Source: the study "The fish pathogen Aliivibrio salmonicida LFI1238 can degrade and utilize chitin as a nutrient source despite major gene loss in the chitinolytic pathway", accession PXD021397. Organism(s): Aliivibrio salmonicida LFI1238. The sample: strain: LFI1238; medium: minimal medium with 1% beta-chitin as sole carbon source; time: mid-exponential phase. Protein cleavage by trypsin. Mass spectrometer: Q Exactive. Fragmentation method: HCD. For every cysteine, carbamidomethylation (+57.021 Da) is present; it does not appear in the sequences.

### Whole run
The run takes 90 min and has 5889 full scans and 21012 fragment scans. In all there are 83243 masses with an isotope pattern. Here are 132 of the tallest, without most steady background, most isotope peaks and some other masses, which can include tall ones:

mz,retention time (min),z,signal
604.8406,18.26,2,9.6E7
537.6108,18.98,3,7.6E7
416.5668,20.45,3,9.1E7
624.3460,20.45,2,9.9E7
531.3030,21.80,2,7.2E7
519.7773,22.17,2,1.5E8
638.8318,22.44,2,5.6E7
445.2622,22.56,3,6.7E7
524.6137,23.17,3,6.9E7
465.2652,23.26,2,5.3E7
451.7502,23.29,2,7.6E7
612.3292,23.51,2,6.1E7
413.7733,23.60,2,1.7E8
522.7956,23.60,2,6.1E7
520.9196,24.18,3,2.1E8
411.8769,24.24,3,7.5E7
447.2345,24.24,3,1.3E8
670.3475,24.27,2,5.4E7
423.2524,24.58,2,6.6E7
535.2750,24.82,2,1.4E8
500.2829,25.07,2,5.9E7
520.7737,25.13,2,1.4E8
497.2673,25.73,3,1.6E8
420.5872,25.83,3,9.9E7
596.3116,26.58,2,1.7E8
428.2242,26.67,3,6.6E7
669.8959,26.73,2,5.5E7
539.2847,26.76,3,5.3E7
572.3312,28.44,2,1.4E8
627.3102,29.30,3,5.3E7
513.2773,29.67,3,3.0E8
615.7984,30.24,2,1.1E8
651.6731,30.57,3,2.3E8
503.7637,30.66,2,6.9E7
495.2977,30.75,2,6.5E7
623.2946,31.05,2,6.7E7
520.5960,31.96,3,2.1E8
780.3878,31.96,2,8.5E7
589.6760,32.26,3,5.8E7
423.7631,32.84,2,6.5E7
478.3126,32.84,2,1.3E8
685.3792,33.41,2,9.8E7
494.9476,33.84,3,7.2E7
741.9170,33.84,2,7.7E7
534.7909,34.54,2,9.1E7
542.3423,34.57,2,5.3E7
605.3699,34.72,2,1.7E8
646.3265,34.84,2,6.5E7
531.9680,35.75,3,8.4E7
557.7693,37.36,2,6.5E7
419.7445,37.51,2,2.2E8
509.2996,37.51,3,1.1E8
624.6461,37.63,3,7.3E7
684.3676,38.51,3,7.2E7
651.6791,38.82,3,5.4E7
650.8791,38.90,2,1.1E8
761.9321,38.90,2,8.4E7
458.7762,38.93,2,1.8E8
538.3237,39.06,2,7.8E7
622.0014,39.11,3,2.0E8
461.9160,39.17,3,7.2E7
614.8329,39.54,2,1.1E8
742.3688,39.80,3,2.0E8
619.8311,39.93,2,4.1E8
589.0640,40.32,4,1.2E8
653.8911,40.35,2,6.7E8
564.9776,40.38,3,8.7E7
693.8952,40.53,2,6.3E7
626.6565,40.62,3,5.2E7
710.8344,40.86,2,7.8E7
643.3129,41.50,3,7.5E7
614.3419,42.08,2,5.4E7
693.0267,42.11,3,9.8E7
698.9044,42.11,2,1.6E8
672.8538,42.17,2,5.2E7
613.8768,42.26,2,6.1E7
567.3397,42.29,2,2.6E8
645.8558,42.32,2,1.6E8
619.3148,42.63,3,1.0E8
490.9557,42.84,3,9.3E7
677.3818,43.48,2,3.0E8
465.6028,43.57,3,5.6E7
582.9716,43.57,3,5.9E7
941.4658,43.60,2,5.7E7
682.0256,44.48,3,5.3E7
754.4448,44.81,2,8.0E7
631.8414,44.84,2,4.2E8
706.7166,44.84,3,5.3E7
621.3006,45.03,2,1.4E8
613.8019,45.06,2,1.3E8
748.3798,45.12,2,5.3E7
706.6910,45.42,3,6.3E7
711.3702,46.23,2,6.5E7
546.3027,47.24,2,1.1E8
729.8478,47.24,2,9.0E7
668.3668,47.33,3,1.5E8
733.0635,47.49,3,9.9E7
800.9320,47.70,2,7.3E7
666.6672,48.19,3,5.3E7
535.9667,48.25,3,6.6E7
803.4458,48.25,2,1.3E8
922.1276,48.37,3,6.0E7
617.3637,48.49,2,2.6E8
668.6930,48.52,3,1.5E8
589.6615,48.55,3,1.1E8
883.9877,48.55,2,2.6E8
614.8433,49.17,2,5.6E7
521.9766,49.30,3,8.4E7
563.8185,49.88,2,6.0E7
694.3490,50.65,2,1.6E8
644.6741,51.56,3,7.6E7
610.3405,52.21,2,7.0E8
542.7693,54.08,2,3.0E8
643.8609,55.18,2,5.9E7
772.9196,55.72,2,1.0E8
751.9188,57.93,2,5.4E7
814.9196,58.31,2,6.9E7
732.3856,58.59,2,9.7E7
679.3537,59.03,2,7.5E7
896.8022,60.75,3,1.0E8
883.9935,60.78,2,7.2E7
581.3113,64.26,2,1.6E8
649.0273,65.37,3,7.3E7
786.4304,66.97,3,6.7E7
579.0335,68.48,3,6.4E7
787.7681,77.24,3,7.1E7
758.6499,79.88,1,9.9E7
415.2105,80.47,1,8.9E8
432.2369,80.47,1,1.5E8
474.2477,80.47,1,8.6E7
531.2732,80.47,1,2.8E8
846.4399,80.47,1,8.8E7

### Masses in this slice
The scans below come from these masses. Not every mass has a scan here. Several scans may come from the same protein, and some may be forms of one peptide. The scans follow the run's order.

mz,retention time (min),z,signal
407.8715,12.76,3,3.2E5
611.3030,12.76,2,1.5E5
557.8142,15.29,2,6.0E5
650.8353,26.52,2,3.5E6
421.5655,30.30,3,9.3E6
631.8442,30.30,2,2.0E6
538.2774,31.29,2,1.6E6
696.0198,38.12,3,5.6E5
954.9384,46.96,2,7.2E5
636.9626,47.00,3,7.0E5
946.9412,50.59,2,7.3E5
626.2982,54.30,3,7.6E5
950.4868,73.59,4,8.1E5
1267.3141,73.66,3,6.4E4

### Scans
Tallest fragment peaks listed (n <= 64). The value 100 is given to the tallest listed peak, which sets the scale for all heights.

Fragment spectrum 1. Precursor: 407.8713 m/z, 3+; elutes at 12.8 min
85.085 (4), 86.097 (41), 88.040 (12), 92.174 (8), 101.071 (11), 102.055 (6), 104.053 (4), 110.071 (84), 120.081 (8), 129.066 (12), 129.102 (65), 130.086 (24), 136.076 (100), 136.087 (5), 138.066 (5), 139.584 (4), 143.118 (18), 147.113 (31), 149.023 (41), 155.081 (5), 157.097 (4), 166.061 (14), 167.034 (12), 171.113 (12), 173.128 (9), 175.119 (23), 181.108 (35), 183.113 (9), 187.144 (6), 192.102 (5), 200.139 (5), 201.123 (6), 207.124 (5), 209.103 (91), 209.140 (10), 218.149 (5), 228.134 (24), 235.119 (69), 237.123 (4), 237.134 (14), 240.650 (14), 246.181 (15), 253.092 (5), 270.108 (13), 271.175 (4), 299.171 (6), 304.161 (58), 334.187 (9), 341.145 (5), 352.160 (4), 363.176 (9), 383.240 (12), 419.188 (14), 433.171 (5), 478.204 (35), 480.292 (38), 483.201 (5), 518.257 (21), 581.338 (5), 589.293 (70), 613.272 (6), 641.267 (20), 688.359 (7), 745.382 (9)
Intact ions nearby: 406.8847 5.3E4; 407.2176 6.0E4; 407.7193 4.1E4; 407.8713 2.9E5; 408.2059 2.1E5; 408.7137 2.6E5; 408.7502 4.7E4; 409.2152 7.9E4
Putative IDs:
1. HAPGDYTPHVK 99%
Source protein: UPF0250 protein VSAL_I0981 (VSAL_I0981, B6EIF5)
Ion assignments: 147.113 (y1+), 246.181 (y2+), 383.240 (y3+), 480.292 (y4+), 240.650 (y4++), 581.338 (y5+), 209.103 (b2+), 363.176 (b4+), 478.204 (b5+), 641.267 (b6+), 129.102 (y1-H2O+), 130.086 (y1-NH3+), 181.108 (a2+), 613.272 (a6+), 155.081 (int. PG), 207.124 (int. PH-CO), 209.140 (int. HV-CO), 235.119 (int. PH), 237.134 (int. HV), 270.108 (int. PGD), 334.187 (int. PHV), 341.145 (int. APGD), 433.171 (int. PGDY), 88.040 (D immonium), 110.071 (H immonium), 136.076 (Y immonium)

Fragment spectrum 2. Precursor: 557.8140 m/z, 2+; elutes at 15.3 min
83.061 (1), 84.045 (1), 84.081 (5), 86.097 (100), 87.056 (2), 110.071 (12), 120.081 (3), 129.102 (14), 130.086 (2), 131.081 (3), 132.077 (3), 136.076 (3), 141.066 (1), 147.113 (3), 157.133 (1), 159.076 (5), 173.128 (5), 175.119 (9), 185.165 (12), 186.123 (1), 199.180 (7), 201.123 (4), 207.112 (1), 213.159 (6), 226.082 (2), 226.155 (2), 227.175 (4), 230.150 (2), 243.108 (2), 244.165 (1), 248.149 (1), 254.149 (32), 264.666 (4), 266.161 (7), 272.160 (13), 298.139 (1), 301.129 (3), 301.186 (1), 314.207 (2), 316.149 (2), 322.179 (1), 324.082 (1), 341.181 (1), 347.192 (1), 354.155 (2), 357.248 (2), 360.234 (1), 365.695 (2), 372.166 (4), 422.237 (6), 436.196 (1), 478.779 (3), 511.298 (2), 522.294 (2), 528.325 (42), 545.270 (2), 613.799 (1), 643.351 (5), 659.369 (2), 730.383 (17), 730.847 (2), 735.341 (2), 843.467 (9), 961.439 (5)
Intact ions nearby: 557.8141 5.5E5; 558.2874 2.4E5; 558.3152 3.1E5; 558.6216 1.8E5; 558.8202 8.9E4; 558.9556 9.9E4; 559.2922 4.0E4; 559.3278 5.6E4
Putative IDs:
1. ASILSDPAGKR 99%
Source protein: Fumarate hydratase class I (VSAL_I1347, B6EKE8)
Ion assignments: 175.119 (y1+), 360.234 (y3+), 528.325 (y5+), 264.666 (y5++), 643.351 (y6+), 322.179 (y6++), 730.383 (y7+), 365.695 (y7++), 843.467 (y8+), 422.237 (y8++), 478.779 (y9++), 522.294 (y10++), 159.076 (b2+), 272.160 (b3+), 511.298 (y5-NH3+), 141.066 (b2-H2O+), 254.149 (b3-H2O+), 131.081 (a2+), 244.165 (a3+), 173.128 (int. SI-CO), 186.123 (int. GK), 199.180 (int. IL-CO), 201.123 (int. SI), 227.175 (int. IL), 298.139 (int. LSD-H2O), 314.207 (int. SIL), 316.149 (int. LSD), 84.081 (K-NH3 immonium), 86.097 (L/I immonium)

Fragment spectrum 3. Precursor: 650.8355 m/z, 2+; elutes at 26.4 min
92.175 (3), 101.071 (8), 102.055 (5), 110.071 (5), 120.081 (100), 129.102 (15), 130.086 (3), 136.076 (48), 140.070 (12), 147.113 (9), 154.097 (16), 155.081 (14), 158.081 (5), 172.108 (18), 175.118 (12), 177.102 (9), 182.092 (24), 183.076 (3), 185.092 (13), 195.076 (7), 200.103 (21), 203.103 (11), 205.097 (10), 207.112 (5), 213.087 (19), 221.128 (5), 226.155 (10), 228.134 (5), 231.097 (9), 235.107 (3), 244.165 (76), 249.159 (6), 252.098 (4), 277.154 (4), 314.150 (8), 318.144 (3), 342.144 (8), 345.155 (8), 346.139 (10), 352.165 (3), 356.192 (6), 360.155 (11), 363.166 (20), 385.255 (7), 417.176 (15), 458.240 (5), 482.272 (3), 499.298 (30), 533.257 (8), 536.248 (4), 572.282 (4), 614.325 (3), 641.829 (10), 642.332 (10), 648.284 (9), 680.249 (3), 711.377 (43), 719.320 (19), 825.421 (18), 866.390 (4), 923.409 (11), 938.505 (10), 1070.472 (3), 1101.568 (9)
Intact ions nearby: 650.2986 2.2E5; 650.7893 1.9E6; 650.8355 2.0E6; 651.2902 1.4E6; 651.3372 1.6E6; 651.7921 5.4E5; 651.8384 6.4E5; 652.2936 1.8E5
Putative IDs:
1. QAYLNPDNPLR 99%
Source protein: Fumarate hydratase class I (VSAL_I1347, B6EKE8)
Ion assignments: 175.118 (y1+), 385.255 (y3+), 499.298 (y4+), 614.325 (y5+), 711.377 (y6+), 356.192 (y6++), 825.421 (y7+), 938.505 (y8+), 1101.568 (y9+), 200.103 (b2+), 363.166 (b3+), 482.272 (y4-NH3+), 182.092 (b2-H2O+), 183.076 (b2-NH3+), 345.155 (b3-H2O+), 346.139 (b3-NH3+), 458.240 (b4-H2O+), 572.282 (b5-H2O+), 101.071 (a1+), 172.108 (a2+), 641.829 (p-H2O++), 185.092 (int. PD-CO), 207.112 (int. AY-CO), 213.087 (int. PD), 228.134 (int. LN), 235.107 (int. AY), 249.159 (int. YL-CO), 277.154 (int. YL), 136.076 (Y immonium), 642.332 (p-H2O++ isotope)
Probable co-eluting peptide: ETFGFADSSDPK/2 at m/z 650.79, with 147.113 (y1+), 231.097 (b2+), 244.165 (y2+), 533.257 (y5+), 648.284 (y6+), 719.320 (y7+), 866.390 (y8+), 923.409 (y9+), 1070.472 (y10+)

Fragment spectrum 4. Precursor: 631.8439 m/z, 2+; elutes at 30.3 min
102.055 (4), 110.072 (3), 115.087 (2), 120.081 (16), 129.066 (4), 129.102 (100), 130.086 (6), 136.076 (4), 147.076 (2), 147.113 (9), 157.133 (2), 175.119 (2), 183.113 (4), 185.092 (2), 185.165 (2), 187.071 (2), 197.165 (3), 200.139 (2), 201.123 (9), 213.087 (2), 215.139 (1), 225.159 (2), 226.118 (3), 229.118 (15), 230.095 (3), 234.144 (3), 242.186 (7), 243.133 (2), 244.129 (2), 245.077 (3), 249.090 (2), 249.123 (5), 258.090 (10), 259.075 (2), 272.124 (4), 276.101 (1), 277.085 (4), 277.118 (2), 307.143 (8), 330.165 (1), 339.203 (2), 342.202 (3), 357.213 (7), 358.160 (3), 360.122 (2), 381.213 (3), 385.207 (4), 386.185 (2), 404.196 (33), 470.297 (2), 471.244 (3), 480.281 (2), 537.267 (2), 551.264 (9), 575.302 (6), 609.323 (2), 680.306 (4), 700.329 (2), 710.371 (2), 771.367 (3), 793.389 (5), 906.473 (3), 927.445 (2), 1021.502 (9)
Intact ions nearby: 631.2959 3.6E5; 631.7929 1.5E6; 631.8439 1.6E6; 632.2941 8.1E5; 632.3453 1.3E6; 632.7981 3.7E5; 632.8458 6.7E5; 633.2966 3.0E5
Putative IDs:
1. LKDLLEFPCK 99%
Source protein: UPF0250 protein VSAL_I0981 (VSAL_I0981, B6EIF5)
Ion assignments: 147.113 (y1+), 307.143 (y2+), 404.196 (y3+), 551.264 (y4+), 680.306 (y5+), 793.389 (y6+), 906.473 (y7+), 1021.502 (y8+), 575.302 (y9++), 242.186 (b2+), 357.213 (b3+), 470.297 (b4+), 129.102 (y1-H2O+), 130.086 (y1-NH3+), 386.185 (y3-H2O+), 225.159 (b2-NH3+), 339.203 (b3-H2O+), 342.202 (int. DLL), 471.244 (int. DLLE), 102.055 (E immonium), 120.081 (F immonium)

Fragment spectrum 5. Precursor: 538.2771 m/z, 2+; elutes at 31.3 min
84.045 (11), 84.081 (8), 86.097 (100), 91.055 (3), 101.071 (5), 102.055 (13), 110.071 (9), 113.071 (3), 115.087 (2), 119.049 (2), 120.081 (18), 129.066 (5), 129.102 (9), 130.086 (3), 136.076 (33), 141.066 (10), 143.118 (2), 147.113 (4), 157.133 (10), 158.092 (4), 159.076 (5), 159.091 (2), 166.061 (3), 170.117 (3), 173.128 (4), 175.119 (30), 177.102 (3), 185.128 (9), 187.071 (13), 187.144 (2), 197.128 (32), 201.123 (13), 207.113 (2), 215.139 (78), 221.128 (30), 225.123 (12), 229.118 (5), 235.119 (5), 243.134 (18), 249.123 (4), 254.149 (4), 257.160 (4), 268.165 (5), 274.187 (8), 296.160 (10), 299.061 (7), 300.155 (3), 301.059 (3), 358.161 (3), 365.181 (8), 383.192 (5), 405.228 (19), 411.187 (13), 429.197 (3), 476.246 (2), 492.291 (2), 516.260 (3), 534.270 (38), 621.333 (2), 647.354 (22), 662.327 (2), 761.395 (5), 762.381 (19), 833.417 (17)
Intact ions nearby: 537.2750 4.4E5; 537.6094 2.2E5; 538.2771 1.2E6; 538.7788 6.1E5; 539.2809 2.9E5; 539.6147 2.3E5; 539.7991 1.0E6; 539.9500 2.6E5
Putative IDs:
1. ELADIEMVR 99%
Source protein: UPF0250 protein VSAL_I0981 (VSAL_I0981, B6EIF5)
Ion assignments: 175.119 (y1+), 274.187 (y2+), 405.228 (y3+), 534.270 (y4+), 647.354 (y5+), 762.381 (y6+), 833.417 (y7+), 243.134 (b2+), 429.197 (b4+), 158.092 (y1-NH3+), 257.160 (y2-NH3+), 516.260 (y4-H2O+), 225.123 (b2-H2O+), 296.160 (b3-H2O+), 411.187 (b4-H2O+), 102.055 (a1+), 215.139 (a2+), 157.133 (int. LA-CO), 159.076 (int. AD-CO), 185.128 (int. LA), 187.071 (int. AD), 201.123 (int. DI-CO), 229.118 (int. DI), 300.155 (int. LAD), 358.161 (int. DIE), 84.045 (E-H2O immonium), 86.097 (L/I immonium)

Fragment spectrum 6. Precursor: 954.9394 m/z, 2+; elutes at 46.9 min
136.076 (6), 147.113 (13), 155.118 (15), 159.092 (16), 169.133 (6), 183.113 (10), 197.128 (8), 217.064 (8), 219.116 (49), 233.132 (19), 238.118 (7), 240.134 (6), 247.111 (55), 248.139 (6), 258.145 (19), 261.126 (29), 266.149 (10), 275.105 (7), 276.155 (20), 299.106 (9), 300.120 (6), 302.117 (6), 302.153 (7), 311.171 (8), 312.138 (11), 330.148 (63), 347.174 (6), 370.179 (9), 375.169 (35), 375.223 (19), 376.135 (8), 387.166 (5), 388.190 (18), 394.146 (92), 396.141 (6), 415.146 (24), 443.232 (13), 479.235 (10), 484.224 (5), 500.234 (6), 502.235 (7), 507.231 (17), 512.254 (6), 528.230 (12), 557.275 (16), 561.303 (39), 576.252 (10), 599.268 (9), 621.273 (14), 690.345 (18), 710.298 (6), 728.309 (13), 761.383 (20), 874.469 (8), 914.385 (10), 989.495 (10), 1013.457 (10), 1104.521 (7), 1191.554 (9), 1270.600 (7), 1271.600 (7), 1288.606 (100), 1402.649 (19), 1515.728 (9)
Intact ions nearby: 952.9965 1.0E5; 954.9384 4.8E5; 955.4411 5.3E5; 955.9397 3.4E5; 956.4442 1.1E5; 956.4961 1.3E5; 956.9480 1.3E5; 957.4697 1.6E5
Putative IDs:
1. M[+15.9949]VM[+15.9949]LNPSDDIAEWVEK 99%
Source protein: Fumarate hydratase class I (VSAL_I1347, B6EKE8)
Ion assignments: 147.113 (y1+), 276.155 (y2+), 375.223 (y3+), 561.303 (y4+), 690.345 (y5+), 761.383 (y6+), 874.469 (y7+), 989.495 (y8+), 1104.521 (y9+), 1191.554 (y10+), 1288.606 (y11+), 1402.649 (y12+), 1515.728 (y13+), 247.111 (b2+), 394.146 (b3+), 507.231 (b4+), 621.273 (b5+), 258.145 (y2-H2O+), 1270.600 (y11-H2O+), 183.113 (b2-CH4SO+), 330.148 (b3-CH4SO+), 376.135 (b3-H2O+), 443.232 (b4-CH4SO+), 557.275 (b5-CH4SO+), 219.116 (a2+), 479.235 (a4+), 233.132 (int. M[+15.9949]L-CO), 261.126 (int. M[+15.9949]L), 300.120 (int. PSD), 375.169 (int. M[+15.9949]LN), 387.166 (int. AEW), 415.146 (int. PSDD), 528.230 (int. PSDDI), 599.268 (int. PSDDIA), 159.092 (W immonium), 1271.600 (y11-H2O+ isotope)

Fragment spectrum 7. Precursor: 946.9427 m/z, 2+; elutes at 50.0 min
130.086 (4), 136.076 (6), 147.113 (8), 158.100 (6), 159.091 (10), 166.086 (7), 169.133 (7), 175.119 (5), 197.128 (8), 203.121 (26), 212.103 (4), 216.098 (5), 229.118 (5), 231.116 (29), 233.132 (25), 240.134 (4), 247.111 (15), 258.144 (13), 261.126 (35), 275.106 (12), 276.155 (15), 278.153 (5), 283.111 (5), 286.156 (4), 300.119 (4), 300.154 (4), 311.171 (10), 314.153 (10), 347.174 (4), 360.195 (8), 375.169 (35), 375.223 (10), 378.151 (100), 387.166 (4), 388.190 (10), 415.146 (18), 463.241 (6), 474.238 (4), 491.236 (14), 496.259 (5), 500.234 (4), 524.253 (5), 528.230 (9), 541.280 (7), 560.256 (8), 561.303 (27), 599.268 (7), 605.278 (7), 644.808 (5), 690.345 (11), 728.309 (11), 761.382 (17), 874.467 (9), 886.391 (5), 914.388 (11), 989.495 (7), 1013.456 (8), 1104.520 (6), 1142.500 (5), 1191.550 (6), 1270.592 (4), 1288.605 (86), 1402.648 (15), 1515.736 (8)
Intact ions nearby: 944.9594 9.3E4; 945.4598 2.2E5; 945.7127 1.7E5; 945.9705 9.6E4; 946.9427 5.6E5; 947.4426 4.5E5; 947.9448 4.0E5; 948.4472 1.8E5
Relative to scan 6, the neutral mass is about 15.99 Da lighter. Recurring here: that scan's y6+, y7+, y8+, y9+, y10+, y11+, y12+ and y13+. Moved by the same mass: scan 6's b2+ to 231.116, b3+ to 378.151, b4+ to 491.236, b5+ to 605.278.
Putative IDs:
1. MVM[+15.9949]LNPSDDIAEWVEK 60%
2. M[+15.9949]VMLNPSDDIAEWVEK 40%
Source protein: Fumarate hydratase class I (VSAL_I1347, B6EKE8)
Ion assignments for the first candidate: 147.113 (y1+), 276.155 (y2+), 375.223 (y3+), 561.303 (y4+), 690.345 (y5+), 761.382 (y6+), 874.467 (y7+), 989.495 (y8+), 1104.520 (y9+), 1191.550 (y10+), 1288.605 (y11+), 644.808 (y11++), 1402.648 (y12+), 1515.736 (y13+), 231.116 (b2+), 378.151 (b3+), 491.236 (b4+), 605.278 (b5+), 130.086 (y1-NH3+), 258.144 (y2-H2O+), 1270.592 (y11-H2O+), 314.153 (b3-CH4SO+), 541.280 (b5-CH4SO+), 203.121 (a2+), 463.241 (a4+), 212.103 (int. NP), 229.118 (int. DI), 233.132 (int. M[+15.9949]L-CO), 247.111 (int. VM[+15.9949]), 261.126 (int. M[+15.9949]L), 286.156 (int. WV), 300.119 (int. PSD), 300.154 (int. DIA), 360.195 (int. VM[+15.9949]L), 375.169 (int. M[+15.9949]LN), 387.166 (int. AEW), 415.146 (int. PSDD), 474.238 (int. VM[+15.9949]LN), 528.230 (int. PSDDI), 599.268 (int. PSDDIA), 159.091 (W immonium)

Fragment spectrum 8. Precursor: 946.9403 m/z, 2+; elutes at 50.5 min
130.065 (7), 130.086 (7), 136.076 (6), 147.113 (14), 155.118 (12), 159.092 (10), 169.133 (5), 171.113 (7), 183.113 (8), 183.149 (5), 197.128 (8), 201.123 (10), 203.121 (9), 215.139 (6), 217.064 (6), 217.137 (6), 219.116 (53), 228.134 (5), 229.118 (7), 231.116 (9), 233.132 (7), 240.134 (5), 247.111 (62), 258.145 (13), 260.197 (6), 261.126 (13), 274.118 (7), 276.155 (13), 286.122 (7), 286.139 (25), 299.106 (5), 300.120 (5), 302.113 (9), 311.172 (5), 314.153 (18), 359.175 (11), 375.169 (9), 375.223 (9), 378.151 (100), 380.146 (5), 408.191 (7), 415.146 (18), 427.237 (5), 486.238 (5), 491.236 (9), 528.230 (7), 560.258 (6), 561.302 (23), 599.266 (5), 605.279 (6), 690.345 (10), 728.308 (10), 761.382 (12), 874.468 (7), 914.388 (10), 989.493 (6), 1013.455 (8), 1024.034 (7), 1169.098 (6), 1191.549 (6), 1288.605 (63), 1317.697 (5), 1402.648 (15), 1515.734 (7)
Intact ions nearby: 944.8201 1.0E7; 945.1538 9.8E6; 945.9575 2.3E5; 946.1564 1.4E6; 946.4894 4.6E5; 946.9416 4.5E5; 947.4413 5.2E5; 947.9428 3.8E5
Compared with scan 6, this peptide measures about 16.00 Da lighter. Shared peaks include that scan's y5+, y6+, y7+, y8+, y10+, y11+, y12+ and y13+. Shifted by that mass: scan 6's b3+ to 378.151, b4+ to 491.236, b5+ to 605.279.
Putative IDs:
1. M[+15.9949]VMLNPSDDIAEWVEK 85%
2. MVM[+15.9949]LNPSDDIAEWVEK 15%
Source protein: Fumarate hydratase class I (VSAL_I1347, B6EKE8)
Ion assignments for the first candidate: 147.113 (y1+), 276.155 (y2+), 375.223 (y3+), 561.302 (y4+), 690.345 (y5+), 761.382 (y6+), 874.468 (y7+), 989.493 (y8+), 1191.549 (y10+), 1288.605 (y11+), 1402.648 (y12+), 1515.734 (y13+), 247.111 (b2+), 378.151 (b3+), 491.236 (b4+), 605.279 (b5+), 130.086 (y1-NH3+), 258.145 (y2-H2O+), 183.113 (b2-CH4SO+), 314.153 (b3-CH4SO+), 427.237 (b4-CH4SO+), 219.116 (a2+), 201.123 (int. DI-CO), 203.121 (int. VM-CO), 228.134 (int. LN), 229.118 (int. DI), 231.116 (int. VM), 300.120 (int. PSD), 359.175 (int. MLN), 415.146 (int. PSDD), 486.238 (int. AEWV), 528.230 (int. PSDDI), 599.266 (int. PSDDIA), 159.092 (W immonium)

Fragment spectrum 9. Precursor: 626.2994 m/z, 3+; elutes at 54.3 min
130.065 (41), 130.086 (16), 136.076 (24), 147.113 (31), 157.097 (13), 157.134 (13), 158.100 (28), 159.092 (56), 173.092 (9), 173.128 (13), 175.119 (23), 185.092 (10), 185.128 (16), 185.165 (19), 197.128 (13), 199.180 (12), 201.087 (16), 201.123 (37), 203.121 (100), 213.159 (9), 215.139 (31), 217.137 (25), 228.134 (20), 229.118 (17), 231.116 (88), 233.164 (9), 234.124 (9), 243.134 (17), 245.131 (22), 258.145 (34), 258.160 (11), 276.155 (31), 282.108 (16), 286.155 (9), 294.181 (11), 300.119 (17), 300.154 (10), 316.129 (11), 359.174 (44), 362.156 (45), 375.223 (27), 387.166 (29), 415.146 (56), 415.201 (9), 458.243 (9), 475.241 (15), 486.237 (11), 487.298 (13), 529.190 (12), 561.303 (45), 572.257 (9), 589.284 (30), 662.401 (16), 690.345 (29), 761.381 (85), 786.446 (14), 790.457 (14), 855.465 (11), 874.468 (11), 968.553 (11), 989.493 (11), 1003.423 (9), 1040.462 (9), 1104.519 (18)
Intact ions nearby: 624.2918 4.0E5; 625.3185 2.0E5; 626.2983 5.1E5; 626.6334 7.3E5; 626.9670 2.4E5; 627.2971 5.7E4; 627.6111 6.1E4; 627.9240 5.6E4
Compared with scan 8, the neutral mass is about 15.99 Da lighter. Recurring here: scan 8's y1+, y2+, y3+, y4+, y5+, y6+, y7+ and y8+. Shifted by that mass: scan 8's b2+ to 231.116, b3+ to 362.156, b4+ to 475.241, b5+ to 589.284.
Putative IDs:
1. MVMLNPSDDIAEWVEK 99%
Source protein: Fumarate hydratase class I (VSAL_I1347, B6EKE8)
Ion assignments: 147.113 (y1+), 276.155 (y2+), 375.223 (y3+), 561.303 (y4+), 690.345 (y5+), 761.381 (y6+), 874.468 (y7+), 989.493 (y8+), 1104.519 (y9+), 231.116 (b2+), 362.156 (b3+), 475.241 (b4+), 589.284 (b5+), 1003.423 (b9+), 130.086 (y1-NH3+), 258.145 (y2-H2O+), 572.257 (b5-NH3+), 203.121 (a2+), 157.097 (int. PS-CO), 157.134 (int. IA-CO), 173.092 (int. AE-CO), 185.092 (int. PS), 185.128 (int. IA), 201.087 (int. AE), 201.123 (int. DI-CO), 217.137 (int. ML-CO), 228.134 (int. LN), 229.118 (int. DI), 245.131 (int. ML), 258.160 (int. WV-CO), 282.108 (int. PSD-H2O), 286.155 (int. WV), 300.119 (int. PSD), 300.154 (int. DIA), 316.129 (int. EW), 359.174 (int. MLN), 387.166 (int. AEW), 415.146 (int. PSDD), 415.201 (int. EWV), 458.243 (int. VMLN), 486.237 (int. AEWV), 159.092 (W immonium)

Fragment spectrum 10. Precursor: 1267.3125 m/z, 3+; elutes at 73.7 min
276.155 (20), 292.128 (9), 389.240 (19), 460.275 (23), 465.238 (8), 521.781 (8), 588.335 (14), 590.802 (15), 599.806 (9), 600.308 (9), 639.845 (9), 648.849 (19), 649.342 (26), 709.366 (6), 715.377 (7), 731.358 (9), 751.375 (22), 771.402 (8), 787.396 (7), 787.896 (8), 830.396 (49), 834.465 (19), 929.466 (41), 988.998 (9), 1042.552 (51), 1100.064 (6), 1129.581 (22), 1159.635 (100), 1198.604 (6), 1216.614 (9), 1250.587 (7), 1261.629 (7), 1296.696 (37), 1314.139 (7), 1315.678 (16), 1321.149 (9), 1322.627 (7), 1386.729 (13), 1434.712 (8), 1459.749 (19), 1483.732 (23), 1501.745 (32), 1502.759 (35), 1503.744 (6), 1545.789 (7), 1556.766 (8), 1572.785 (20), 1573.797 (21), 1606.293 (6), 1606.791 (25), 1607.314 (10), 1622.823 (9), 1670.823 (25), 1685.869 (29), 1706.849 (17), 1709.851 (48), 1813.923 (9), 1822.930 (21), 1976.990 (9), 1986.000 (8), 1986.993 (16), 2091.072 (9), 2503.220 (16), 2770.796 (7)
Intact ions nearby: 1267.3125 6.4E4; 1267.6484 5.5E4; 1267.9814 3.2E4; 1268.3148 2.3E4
Putative IDs:
1. TTIRNEDVISSVADALQYISYYHPLDFVQALEK via the M+1 peak 99%
Source protein: Fumarate hydratase class I (VSAL_I1347, B6EKE8)
Ion assignments: 276.155 (y2+), 389.240 (y3+), 460.275 (y4+), 588.335 (y5+), 834.465 (y7+), 1159.635 (y10+), 1296.696 (y11+), 648.849 (y11++), 1459.749 (y12+), 1622.823 (y13+), 1709.851 (y14+), 1822.930 (y15+), 1986.000 (y16+), 1607.314 (y28++), 715.377 (b6+), 830.396 (b7+), 929.466 (b8+), 465.238 (b8++), 1042.552 (b9+), 521.781 (b9++), 1129.581 (b10+), 1216.614 (b11+), 1315.678 (b12+), 1386.729 (b13+), 1501.745 (b14+), 751.375 (b14++), 1572.785 (b15+), 1685.869 (b16+), 1813.923 (b17+), 1976.990 (b18+), 988.998 (b18++), 2503.220 (b22+), 1556.766 (b27++), 1606.293 (b28++), 639.845 (y11-H2O++), 1198.604 (b11-H2O+), 599.806 (b11-H2O++), 649.342 (b12-H2O++), 1483.732 (b14-H2O+), 292.128 (int. QY), 600.308 (b11-H2O++ isotope), 1502.759 (b14+ isotope), 1573.797 (b15+ isotope), 1606.791 (b28++ isotope), 1986.993 (y16+ isotope)

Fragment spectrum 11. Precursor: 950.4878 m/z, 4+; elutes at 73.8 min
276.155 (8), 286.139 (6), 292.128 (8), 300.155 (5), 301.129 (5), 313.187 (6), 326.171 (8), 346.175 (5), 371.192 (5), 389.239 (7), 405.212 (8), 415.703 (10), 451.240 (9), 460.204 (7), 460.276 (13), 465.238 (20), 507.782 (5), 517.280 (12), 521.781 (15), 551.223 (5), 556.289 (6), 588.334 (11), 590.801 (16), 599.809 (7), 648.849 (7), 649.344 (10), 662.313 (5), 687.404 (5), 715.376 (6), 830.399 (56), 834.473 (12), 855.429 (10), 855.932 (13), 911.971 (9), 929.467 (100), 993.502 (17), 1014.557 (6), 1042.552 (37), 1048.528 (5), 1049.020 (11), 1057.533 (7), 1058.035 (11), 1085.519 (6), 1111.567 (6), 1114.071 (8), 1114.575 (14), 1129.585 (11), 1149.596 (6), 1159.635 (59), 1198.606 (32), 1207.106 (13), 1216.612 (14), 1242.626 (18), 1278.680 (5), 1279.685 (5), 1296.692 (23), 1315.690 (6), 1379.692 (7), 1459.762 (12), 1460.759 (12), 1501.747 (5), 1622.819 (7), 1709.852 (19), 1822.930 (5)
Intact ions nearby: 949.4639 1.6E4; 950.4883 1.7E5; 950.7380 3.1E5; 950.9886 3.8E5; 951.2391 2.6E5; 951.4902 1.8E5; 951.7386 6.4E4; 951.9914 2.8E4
Putative IDs:
1. TTIRNEDVISSVADALQYISYYHPLDFVQALEK 99%
Source protein: Fumarate hydratase class I (VSAL_I1347, B6EKE8)
Ion assignments: 276.155 (y2+), 389.239 (y3+), 460.276 (y4+), 588.334 (y5+), 687.404 (y6+), 834.473 (y7+), 1159.635 (y10+), 1296.692 (y11+), 648.849 (y11++), 1459.762 (y12+), 1622.819 (y13+), 1709.852 (y14+), 855.429 (y14++), 1822.930 (y15+), 911.971 (y15++), 993.502 (y16++), 1057.533 (y17++), 1114.071 (y18++), 1149.596 (y19++), 1207.106 (y20++), 1242.626 (y21++), 715.376 (b6+), 830.399 (b7+), 415.703 (b7++), 929.467 (b8+), 465.238 (b8++), 1042.552 (b9+), 521.781 (b9++), 1129.585 (b10+), 1216.612 (b11+), 1315.690 (b12+), 1501.747 (b14+), 1278.680 (y11-H2O+), 1048.528 (y17-H2O++), 1049.020 (y17-NH3++), 1111.567 (b10-H2O+), 556.289 (b10-H2O++), 1198.606 (b11-H2O+), 599.809 (b11-H2O++), 649.344 (b12-H2O++), 1014.557 (a9+), 286.139 (int. VAD), 292.128 (int. QY), 300.155 (int. DAL), 301.129 (int. YH), 313.187 (int. ALQ), 326.171 (int. PLD), 371.192 (int. ADAL), 405.212 (int. LQY), 551.223 (int. SYYH), 855.932 (y14++ isotope), 1058.035 (y17++ isotope), 1114.575 (y18++ isotope), 1279.685 (y11-H2O+ isotope), 1460.759 (y12+ isotope)

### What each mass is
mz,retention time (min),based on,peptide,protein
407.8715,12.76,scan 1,HAPGDYTPHVK,UPF0250 protein VSAL_I0981 (B6EIF5)
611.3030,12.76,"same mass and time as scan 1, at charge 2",HAPGDYTPHVK,UPF0250 protein VSAL_I0981 (B6EIF5)
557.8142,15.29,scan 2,ASILSDPAGKR,Fumarate hydratase class I (B6EKE8)
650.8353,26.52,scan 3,QAYLNPDNPLR,Fumarate hydratase class I (B6EKE8)
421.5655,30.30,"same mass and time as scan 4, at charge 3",LKDLLEFPCK,UPF0250 protein VSAL_I0981 (B6EIF5)
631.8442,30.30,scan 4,LKDLLEFPCK,UPF0250 protein VSAL_I0981 (B6EIF5)
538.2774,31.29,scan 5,ELADIEMVR,UPF0250 protein VSAL_I0981 (B6EIF5)
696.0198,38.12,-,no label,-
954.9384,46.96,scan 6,M[+15.9949]VM[+15.9949]LNPSDDIAEWVEK,Fumarate hydratase class I (B6EKE8)
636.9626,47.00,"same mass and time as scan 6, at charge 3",M[+15.9949]VM[+15.9949]LNPSDDIAEWVEK,Fumarate hydratase class I (B6EKE8)
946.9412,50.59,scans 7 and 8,M[+15.9949]VMLNPSDDIAEWVEK (site uncertain),Fumarate hydratase class I (B6EKE8)
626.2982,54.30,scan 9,MVMLNPSDDIAEWVEK,Fumarate hydratase class I (B6EKE8)
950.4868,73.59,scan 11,TTIRNEDVISSVADALQYISYYHPLDFVQALEK,Fumarate hydratase class I (B6EKE8)
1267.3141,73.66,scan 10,TTIRNEDVISSVADALQYISYYHPLDFVQALEK via the M+1 peak,Fumarate hydratase class I (B6EKE8)

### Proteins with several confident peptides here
- Scans 1, 4 and 5: 3 peptides of UPF0250 protein VSAL_I0981 (VSAL_I0981, B6EIF5). These scans cover residues 7-16, 40-50 and 78-86 of its 89 residues.
- Scans 2, 3, 6, 7, 8, 9, 10 and 11: 4 peptides of Fumarate hydratase class I (VSAL_I1347, B6EKE8). These scans cover residues 14-46, 112-133 and 171-186 of its 514 residues.